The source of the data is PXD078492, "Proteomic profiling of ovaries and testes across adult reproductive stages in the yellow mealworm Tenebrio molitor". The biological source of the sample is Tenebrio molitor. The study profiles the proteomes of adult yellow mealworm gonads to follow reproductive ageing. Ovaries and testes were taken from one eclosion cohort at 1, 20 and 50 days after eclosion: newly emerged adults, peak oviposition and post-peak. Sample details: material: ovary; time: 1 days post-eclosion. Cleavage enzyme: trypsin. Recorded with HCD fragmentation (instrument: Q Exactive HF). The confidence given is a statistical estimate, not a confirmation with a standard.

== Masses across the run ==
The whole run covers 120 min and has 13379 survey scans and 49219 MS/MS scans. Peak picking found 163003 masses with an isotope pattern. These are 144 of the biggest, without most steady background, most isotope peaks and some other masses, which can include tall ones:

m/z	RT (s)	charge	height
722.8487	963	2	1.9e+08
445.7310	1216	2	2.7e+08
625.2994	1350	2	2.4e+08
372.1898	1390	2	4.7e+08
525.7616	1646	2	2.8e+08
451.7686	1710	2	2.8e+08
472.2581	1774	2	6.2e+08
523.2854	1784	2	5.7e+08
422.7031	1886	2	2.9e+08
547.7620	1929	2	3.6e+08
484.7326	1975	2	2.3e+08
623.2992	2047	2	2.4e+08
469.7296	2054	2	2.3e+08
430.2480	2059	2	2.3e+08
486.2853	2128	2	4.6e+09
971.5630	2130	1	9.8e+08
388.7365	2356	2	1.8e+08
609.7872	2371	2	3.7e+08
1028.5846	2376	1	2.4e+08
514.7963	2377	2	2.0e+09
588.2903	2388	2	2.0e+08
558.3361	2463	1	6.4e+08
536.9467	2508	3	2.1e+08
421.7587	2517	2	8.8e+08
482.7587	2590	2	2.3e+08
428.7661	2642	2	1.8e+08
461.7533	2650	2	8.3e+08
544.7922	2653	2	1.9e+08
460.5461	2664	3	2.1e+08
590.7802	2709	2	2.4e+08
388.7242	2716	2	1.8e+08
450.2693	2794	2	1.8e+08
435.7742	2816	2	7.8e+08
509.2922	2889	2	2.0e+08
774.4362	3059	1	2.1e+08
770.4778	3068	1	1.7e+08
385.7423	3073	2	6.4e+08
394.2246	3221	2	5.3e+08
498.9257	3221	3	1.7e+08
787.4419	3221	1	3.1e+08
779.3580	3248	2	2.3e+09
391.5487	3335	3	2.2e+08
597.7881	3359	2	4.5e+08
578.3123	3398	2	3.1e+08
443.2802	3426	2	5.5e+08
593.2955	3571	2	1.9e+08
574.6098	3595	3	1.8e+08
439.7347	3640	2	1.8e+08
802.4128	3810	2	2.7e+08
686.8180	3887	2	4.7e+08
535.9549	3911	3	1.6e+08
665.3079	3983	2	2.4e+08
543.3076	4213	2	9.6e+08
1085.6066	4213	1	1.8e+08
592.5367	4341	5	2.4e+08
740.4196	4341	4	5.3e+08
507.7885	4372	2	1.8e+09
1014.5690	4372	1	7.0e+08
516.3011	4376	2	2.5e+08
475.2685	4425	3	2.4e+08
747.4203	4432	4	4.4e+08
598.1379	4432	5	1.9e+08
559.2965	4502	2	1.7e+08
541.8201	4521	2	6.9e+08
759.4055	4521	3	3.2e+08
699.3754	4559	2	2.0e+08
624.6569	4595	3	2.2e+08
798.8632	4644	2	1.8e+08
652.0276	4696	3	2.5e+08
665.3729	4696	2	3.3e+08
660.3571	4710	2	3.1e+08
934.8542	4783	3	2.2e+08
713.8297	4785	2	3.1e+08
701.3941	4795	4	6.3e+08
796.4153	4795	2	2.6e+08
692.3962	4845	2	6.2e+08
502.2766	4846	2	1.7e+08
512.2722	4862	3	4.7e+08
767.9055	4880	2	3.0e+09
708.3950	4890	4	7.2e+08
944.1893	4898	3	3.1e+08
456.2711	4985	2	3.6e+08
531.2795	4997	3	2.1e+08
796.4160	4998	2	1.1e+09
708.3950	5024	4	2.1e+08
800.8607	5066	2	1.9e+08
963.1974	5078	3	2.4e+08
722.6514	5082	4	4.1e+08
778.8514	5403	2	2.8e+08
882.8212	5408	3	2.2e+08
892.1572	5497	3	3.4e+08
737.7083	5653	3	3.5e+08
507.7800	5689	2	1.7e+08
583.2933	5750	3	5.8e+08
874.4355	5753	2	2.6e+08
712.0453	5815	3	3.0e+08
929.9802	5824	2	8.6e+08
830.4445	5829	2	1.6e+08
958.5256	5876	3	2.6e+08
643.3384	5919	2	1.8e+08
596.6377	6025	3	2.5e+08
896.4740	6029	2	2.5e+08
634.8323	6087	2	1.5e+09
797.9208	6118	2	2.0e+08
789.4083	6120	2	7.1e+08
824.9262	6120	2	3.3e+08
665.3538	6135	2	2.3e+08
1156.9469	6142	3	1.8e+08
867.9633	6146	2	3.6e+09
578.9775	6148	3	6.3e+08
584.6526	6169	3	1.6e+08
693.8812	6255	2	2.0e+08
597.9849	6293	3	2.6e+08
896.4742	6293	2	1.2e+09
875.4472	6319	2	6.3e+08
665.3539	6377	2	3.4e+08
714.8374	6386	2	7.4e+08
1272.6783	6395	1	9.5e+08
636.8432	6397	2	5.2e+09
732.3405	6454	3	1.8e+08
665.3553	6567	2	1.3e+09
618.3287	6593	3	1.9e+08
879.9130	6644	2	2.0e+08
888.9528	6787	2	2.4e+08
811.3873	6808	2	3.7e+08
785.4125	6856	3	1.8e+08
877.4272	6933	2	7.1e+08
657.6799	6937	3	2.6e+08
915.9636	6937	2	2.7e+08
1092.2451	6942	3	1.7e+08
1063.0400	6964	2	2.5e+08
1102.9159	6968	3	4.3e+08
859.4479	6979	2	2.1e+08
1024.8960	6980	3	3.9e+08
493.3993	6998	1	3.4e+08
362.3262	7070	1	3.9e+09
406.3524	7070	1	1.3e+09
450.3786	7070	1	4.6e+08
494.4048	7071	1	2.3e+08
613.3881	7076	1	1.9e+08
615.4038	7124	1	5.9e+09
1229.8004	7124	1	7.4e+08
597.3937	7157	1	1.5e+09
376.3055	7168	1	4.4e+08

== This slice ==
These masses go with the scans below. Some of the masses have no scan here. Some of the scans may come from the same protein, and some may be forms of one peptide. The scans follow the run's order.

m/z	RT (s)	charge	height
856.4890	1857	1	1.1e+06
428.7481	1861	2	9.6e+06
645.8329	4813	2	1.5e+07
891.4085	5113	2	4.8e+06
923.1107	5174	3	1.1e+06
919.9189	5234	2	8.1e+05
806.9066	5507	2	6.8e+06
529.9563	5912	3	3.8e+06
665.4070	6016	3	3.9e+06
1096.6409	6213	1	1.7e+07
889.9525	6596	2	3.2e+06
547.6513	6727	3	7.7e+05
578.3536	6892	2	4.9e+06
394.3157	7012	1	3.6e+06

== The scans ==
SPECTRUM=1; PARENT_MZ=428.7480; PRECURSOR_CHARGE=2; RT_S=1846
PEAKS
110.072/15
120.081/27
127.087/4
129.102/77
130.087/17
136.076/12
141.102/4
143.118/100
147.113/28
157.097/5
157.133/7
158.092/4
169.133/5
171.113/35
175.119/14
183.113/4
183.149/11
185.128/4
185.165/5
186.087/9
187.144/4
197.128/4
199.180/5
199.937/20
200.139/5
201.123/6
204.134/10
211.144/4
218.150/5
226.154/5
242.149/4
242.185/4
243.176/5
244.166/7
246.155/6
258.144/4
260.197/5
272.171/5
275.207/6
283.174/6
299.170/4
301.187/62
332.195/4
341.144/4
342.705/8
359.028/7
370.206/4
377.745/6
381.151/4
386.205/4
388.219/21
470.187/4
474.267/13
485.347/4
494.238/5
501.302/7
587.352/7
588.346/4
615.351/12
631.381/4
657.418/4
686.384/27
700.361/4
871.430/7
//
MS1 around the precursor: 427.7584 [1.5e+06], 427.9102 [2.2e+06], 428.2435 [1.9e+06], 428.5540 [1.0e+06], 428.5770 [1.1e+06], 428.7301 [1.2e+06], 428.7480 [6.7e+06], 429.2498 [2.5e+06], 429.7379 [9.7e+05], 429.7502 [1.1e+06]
Peak labels:
mz,ion
129.102,y1-H2O
130.087,y1-NH3
143.118,a2
147.113,y1
157.133,LA-CO internal
158.092,AN-CO internal
171.113,b2
183.113,LS-H2O internal
185.128,LA internal
186.087,AN internal
201.123,LS internal
204.134,y2
242.149,b3
299.170,y6-H2O^2
301.187,y3
370.206,y4-H2O
386.205,ANLS internal
388.219,y4
501.302,y5
615.351,y6
686.384,y7
Assignment: GLANLSPGK - very strong
From: Citrate hydro-lyase (GEV33_003536, A0A8J6HPP6)

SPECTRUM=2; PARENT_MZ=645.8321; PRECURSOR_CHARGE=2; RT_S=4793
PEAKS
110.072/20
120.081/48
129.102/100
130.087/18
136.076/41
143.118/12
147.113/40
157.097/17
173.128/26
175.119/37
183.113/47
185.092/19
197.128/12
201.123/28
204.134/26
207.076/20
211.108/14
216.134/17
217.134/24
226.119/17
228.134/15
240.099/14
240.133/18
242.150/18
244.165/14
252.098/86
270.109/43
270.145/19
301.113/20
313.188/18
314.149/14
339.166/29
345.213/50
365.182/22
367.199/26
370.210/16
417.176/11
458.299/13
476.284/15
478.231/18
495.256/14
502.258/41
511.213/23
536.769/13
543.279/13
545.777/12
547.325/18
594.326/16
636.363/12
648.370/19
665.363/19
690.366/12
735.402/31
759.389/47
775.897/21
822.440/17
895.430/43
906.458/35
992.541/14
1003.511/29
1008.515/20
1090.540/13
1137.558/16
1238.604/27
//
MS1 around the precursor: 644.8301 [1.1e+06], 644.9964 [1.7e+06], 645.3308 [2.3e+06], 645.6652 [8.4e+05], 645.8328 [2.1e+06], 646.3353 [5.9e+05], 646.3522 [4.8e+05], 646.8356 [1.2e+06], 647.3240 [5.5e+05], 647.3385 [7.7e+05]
Peak labels:
mz,ion
120.081,imm. F
129.102,y1-H2O
130.087,y1-NH3
147.113,y1
173.128,a2
183.113,b2-H2O
201.123,b2
270.145,b3-H2O
345.213,y3
367.199,b4-H2O
417.176,PFGD internal
458.299,y4
502.258,y9^2
536.769,y10-H2O^2
545.777,y10^2
759.389,y7
906.458,y8
1003.511,y9
1090.540,y10
Assignment: LSSPFGDELPTK - very strong
From: Citrate hydro-lyase (GEV33_003536, A0A8J6HPP6)

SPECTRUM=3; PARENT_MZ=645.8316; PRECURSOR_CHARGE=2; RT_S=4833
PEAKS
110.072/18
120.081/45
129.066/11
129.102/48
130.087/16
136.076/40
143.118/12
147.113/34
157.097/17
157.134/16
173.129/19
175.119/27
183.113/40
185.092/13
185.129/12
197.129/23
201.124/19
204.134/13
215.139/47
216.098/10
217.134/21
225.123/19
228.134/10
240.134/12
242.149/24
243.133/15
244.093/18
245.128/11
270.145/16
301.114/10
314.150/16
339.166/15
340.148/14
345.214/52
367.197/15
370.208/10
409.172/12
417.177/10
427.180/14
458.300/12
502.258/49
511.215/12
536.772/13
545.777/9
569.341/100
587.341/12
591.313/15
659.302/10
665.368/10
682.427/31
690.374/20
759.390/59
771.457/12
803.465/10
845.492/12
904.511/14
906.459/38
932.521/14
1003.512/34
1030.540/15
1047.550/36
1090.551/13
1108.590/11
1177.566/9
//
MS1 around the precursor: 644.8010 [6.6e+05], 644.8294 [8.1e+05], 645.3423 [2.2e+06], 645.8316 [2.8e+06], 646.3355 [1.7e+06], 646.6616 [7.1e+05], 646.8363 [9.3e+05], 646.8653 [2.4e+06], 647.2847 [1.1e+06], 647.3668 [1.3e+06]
The same precursor as scan 2. Shared peaks include scan 2's y3, y4, y7, y8, y9, y9^2, y10 and y10^2.
Peak labels:
mz,ion
120.081,imm. F
129.102,y1-H2O
130.087,y1-NH3
147.113,y1
173.129,a2
183.113,b2-H2O
201.124,b2
270.145,b3-H2O
345.214,y3
367.197,b4-H2O
417.177,PFGD internal
458.300,y4
502.258,y9^2
536.772,y10-H2O^2
545.777,y10^2
587.341,y5
659.302,PFGDEL internal
759.390,y7
906.459,y8
1003.512,y9
1090.551,y10
1177.566,y11
Assignment: LSSPFGDELPTK - very strong
From: Citrate hydro-lyase (GEV33_003536, A0A8J6HPP6)

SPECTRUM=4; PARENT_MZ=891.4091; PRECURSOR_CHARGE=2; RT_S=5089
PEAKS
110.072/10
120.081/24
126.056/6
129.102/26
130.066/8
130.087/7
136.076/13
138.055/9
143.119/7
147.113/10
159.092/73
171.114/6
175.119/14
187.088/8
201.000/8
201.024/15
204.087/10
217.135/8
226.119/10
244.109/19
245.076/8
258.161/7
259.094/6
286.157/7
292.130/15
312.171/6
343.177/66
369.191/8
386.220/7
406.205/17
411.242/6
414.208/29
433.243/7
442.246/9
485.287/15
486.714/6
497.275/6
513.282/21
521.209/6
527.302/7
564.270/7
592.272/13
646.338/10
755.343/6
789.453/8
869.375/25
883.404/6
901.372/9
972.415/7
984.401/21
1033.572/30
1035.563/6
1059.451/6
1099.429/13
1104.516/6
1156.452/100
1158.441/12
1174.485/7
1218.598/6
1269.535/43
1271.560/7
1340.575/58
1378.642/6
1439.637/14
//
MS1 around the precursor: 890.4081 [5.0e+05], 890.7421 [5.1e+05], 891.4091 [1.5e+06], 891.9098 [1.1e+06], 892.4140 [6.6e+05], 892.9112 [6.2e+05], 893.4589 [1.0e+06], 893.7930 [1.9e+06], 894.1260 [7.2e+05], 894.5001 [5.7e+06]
Peak labels:
mz,ion
129.102,a2
136.076,imm. Y
143.119,VA-CO internal
159.092,imm. W
171.114,VA internal
175.119,y1
244.109,GW internal
258.161,WV-CO internal
286.157,WV internal
343.177,b3
406.205,y4
442.246,b4
485.287,a5
513.282,b5
592.272,y6
869.375,y8
984.401,y9
1099.429,y10
1156.452,y11
1269.535,y12
1340.575,y13
1439.637,y14
Assignment: VGWVAIGDDNYGEGSSR - very strong
From: Citrate hydro-lyase (GEV33_003536, A0A8J6HPP6)

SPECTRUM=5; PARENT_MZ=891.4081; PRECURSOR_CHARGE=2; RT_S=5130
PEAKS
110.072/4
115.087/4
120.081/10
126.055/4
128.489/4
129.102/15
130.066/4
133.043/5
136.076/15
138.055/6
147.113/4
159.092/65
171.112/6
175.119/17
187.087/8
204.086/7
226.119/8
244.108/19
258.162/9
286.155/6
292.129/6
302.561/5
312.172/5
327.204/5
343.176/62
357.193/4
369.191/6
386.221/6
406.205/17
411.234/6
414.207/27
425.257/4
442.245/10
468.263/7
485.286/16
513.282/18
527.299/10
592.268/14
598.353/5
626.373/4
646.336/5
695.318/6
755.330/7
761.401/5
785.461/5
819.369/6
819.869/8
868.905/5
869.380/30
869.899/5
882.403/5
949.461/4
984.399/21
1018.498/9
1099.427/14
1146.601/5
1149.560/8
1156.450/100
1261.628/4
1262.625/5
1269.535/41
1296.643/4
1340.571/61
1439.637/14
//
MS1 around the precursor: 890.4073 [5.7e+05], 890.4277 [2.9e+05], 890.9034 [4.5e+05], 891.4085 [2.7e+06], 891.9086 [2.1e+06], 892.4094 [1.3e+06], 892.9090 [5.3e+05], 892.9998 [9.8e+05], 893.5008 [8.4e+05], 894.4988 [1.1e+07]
The same precursor as scan 4. Shared peaks include that scan's y6, y8, y9, y10, y11, y12, y13 and y14.
Peak labels:
mz,ion
129.102,a2
136.076,imm. Y
159.092,imm. W
171.112,VA internal
175.119,y1
244.108,GW internal
258.162,WV-CO internal
286.155,WV internal
343.176,b3
357.193,WVA internal
406.205,y4
442.245,b4
485.286,a5
513.282,b5
592.268,y6
755.330,y7
869.380,y8
882.403,precursor-H2O^2
984.399,y9
1099.427,y10
1156.450,y11
1269.535,y12
1340.571,y13
1439.637,y14
Assignment: VGWVAIGDDNYGEGSSR - very strong
From: Citrate hydro-lyase (GEV33_003536, A0A8J6HPP6)

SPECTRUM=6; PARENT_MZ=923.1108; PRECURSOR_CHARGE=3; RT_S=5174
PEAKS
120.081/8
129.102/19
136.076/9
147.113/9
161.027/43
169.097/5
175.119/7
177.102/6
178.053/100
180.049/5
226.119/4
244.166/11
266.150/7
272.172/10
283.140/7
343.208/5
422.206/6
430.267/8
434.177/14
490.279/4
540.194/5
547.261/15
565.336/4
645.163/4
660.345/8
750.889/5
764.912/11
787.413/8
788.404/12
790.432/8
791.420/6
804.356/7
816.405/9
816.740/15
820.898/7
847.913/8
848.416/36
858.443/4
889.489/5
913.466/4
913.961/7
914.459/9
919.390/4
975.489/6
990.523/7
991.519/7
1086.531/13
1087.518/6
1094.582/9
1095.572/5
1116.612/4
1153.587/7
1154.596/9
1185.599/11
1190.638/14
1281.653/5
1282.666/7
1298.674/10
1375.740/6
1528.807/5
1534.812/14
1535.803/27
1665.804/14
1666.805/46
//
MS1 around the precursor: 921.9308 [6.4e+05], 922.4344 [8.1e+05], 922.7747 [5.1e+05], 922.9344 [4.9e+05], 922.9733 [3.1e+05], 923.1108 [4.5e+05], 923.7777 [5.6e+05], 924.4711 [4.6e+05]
Peak labels:
mz,ion
120.081,imm. F
129.102,y1-H2O
136.076,imm. Y
147.113,y1
177.102,a2
244.166,y2
430.267,y4
764.912,y15^2
816.405,y23^3
816.740,y23^3 M+1
975.489,y18^2
1528.807,y15
Assignment: GFDPGQNTYEEPVTDGSTVKVDVSPK selected as M+1 - weak
From: Citrate hydro-lyase (GEV33_003536, A0A8J6HPP6), if the peptide is right

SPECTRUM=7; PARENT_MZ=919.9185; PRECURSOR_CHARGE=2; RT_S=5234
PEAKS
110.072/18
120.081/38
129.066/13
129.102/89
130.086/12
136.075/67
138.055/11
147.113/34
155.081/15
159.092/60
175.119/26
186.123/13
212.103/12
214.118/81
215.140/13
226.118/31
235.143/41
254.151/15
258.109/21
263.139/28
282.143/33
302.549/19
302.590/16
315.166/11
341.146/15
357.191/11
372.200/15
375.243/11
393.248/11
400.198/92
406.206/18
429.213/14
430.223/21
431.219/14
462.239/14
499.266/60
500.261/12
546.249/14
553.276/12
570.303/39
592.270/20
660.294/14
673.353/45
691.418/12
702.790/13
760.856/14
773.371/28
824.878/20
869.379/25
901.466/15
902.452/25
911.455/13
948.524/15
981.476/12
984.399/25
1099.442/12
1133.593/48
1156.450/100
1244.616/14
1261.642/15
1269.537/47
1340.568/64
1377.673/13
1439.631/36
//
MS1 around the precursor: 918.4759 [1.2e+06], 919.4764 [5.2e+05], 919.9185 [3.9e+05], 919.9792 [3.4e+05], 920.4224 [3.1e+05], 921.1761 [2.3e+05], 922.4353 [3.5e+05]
Against scan 4, the neutral mass is about 57.02 Da heavier. Recurring here: that scan's y6, y8, y9, y10, y11, y12, y13 and y14. Moved by the same mass: that scan's b3 to 400.198, b4 to 499.266, b5 to 570.303.
Peak labels:
mz,ion
129.102,a1
136.075,imm. Y
159.092,imm. W
175.119,y1
186.123,a2
214.118,b2
357.191,WVA internal
372.200,a3
400.198,b3
406.206,y4
499.266,b4
570.303,b5
592.270,y6
869.379,y8
984.399,y9
1099.442,y10
1156.450,y11
1269.537,y12
1340.568,y13
1439.631,y14
Assignment: (cam)-VGWVAIGDDNYGEGSSR - moderate
From: Citrate hydro-lyase (GEV33_003536, A0A8J6HPP6), if the peptide is right

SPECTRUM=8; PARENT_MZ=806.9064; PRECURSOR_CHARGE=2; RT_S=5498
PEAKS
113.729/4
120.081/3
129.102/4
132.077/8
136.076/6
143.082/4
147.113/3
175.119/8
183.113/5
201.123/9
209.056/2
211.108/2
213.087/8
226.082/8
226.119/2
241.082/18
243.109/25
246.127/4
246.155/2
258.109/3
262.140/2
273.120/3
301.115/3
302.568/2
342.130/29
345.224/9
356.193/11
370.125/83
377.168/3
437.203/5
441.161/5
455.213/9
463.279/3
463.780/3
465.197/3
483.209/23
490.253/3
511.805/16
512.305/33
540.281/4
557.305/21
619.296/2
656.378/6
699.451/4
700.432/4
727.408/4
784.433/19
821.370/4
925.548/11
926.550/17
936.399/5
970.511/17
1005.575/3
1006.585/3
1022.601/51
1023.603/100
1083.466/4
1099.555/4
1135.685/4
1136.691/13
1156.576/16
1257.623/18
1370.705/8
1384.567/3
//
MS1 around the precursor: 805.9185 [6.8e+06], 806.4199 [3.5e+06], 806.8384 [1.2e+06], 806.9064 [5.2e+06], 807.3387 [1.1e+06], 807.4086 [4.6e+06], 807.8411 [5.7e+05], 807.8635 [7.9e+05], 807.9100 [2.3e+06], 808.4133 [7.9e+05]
Peak labels:
mz,ion
175.119,y1
226.082,b2-NH3
243.109,b2
246.155,y2
345.224,y3
356.193,b3
540.281,y5-NH3
557.305,y5
656.378,y6
727.408,y7
784.433,y8
970.511,y9
1099.555,y10
1156.576,y11
1257.623,y12
1370.705,y13
Assignment: NQLTGEWGAVPDVAR - very strong
From: Citrate hydro-lyase (GEV33_003536, A0A8J6HPP6)

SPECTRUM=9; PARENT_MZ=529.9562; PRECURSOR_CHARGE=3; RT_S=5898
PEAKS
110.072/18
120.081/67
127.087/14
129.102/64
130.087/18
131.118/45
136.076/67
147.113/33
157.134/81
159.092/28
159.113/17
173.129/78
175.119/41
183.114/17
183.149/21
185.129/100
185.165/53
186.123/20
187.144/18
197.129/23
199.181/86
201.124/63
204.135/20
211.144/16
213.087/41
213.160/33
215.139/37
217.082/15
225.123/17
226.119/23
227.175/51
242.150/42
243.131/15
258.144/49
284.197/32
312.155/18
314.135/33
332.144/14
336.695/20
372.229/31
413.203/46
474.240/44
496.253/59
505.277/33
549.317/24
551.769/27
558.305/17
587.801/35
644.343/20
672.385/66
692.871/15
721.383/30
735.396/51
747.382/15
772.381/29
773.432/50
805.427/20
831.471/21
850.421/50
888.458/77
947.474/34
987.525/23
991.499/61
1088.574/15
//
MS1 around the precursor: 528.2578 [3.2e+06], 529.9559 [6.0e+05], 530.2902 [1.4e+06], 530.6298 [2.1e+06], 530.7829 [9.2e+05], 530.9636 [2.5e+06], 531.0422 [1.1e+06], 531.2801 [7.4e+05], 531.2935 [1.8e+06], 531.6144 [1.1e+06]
Peak labels:
mz,ion
120.081,imm. F
129.102,y1-H2O
130.087,y1-NH3
147.113,y1
159.092,imm. W
186.123,y2-H2O
204.135,y2
225.123,b2-NH3
242.150,b2
496.253,y8^2
551.769,y9-H2O^2
692.871,b11^2
721.383,b12^2
747.382,y6
991.499,y8
Assignment: LQLLEPFDKWNGK - strong
From: Citrate hydro-lyase (GEV33_003536, A0A8J6HPP6)

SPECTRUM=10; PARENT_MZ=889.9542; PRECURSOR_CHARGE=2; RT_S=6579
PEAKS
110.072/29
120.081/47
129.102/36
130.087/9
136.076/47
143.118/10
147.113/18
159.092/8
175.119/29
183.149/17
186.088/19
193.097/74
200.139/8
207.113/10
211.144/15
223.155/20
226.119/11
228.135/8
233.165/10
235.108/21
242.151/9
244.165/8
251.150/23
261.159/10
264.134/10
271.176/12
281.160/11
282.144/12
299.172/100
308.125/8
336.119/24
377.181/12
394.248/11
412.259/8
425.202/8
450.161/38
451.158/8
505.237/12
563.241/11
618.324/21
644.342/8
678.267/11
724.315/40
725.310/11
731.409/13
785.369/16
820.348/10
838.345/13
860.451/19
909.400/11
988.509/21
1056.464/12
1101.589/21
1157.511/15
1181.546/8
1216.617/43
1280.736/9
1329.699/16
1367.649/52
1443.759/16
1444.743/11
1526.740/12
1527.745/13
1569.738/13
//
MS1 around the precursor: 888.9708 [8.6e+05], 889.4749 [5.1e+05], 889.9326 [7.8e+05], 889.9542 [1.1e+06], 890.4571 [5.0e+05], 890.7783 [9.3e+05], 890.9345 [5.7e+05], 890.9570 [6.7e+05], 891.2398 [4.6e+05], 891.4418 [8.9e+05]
Peak labels:
mz,ion
120.081,imm. F
129.102,y1-H2O
130.087,y1-NH3
136.076,imm. Y
147.113,y1
186.088,b2
271.176,a3
281.160,b3-H2O
282.144,b3-NH3
299.172,b3
394.248,b4-H2O
412.259,b4
425.202,y3
644.342,PLTFAN internal
724.315,y6
820.348,y7-H2O
909.400,y8
1056.464,y9
1157.511,y10
1367.649,y12
Assignment: QGLLPLTFANPSDYDK - very strong
From: Citrate hydro-lyase (GEV33_003536, A0A8J6HPP6)

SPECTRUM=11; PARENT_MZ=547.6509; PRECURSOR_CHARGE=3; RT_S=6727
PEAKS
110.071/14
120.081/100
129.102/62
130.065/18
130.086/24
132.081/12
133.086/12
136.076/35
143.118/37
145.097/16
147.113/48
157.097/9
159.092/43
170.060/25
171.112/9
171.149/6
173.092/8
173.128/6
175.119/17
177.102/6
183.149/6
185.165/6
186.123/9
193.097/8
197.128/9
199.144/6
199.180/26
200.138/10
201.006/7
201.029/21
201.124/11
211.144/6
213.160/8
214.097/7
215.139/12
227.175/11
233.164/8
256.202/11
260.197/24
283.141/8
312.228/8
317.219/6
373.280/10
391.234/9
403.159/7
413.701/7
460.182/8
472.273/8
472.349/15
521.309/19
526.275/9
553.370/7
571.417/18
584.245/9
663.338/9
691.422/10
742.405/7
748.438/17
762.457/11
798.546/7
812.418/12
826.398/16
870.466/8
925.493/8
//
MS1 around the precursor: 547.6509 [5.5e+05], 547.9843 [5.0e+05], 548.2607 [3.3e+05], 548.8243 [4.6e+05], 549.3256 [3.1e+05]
Peak labels:
mz,ion
129.102,y1-H2O
130.086,y1-NH3
147.113,y1
159.092,imm. W
260.197,y2
312.228,LVV internal
373.280,y3
472.349,y4
571.417,y5
584.245,b5-NH3
798.546,y7
Assignment: WNGKDLENLVVLIK - strong
From: Citrate hydro-lyase (GEV33_003536, A0A8J6HPP6)

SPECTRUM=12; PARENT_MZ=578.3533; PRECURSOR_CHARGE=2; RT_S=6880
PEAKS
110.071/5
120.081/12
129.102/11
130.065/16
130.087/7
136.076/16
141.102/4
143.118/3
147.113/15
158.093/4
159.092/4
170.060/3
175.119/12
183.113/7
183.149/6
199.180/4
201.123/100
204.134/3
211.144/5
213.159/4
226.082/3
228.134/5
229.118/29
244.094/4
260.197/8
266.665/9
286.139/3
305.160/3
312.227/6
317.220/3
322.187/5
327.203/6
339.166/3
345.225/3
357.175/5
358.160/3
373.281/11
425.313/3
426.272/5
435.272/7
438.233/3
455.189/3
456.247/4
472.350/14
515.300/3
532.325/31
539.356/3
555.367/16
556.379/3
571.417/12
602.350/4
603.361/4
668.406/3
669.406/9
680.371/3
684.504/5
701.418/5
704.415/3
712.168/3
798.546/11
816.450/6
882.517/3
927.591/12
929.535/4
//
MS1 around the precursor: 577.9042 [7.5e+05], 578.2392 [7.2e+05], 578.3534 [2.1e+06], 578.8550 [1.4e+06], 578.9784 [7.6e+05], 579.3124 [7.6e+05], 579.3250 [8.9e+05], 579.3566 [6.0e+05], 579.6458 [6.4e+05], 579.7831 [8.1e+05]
Relative to scan 11, this peptide measures about 485.24 Da lighter. Shared peaks include scan 11's y1, y2, y3, y4, y5 and y7.
Peak labels:
mz,ion
129.102,y1-H2O
130.087,y1-NH3
147.113,y1
201.123,a2
213.159,LV internal
226.082,EN-H2O internal
228.134,NL internal
229.118,b2
244.094,EN internal
260.197,y2
312.227,LVV internal
327.203,NLV internal
339.166,LEN-H2O internal
357.175,LEN internal
358.160,b3
373.281,y3
425.313,LVVL internal
426.272,NLVV internal
456.247,ENLV internal
472.350,y4
571.417,y5
684.504,y6
798.546,y7
927.591,y8
Assignment: DLENLVVLIK - very strong
From: Citrate hydro-lyase (GEV33_003536, A0A8J6HPP6)
Likely interfering peptide: QYYPTSLNVNPLLGR (3+), giving y1 175.119, y3 345.225, b3 455.189, y6 669.406, y8 882.517

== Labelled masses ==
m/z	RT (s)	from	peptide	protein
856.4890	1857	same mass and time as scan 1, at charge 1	GLANLSPGK	Citrate hydro-lyase (A0A8J6HPP6)
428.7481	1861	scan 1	GLANLSPGK	Citrate hydro-lyase (A0A8J6HPP6)
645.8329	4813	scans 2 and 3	LSSPFGDELPTK	Citrate hydro-lyase (A0A8J6HPP6)
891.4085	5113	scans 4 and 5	VGWVAIGDDNYGEGSSR	Citrate hydro-lyase (A0A8J6HPP6)
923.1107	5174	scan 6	GFDPGQNTYEEPVTDGSTVKVDVSPK selected as M+1 (uncertain)	Citrate hydro-lyase (A0A8J6HPP6), if the peptide is right
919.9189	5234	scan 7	(cam)-VGWVAIGDDNYGEGSSR (uncertain)	Citrate hydro-lyase (A0A8J6HPP6), if the peptide is right
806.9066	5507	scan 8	NQLTGEWGAVPDVAR	Citrate hydro-lyase (A0A8J6HPP6)
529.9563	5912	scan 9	LQLLEPFDKWNGK	Citrate hydro-lyase (A0A8J6HPP6)
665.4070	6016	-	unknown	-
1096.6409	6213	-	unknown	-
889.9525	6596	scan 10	QGLLPLTFANPSDYDK	Citrate hydro-lyase (A0A8J6HPP6)
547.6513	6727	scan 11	WNGKDLENLVVLIK	Citrate hydro-lyase (A0A8J6HPP6)
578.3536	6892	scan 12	DLENLVVLIK	Citrate hydro-lyase (A0A8J6HPP6)
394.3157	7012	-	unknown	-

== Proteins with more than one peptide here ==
- Scans 1, 2, 3, 4, 5, 8, 9, 10, 11 and 12: 8 peptides of Citrate hydro-lyase (GEV33_003536, A0A8J6HPP6). These scans cover residues 491-502, 532-554, 601-615, 622-638, 669-684 and 695-703 of its 1497 residues. Scans 6 and 7 may belong here too.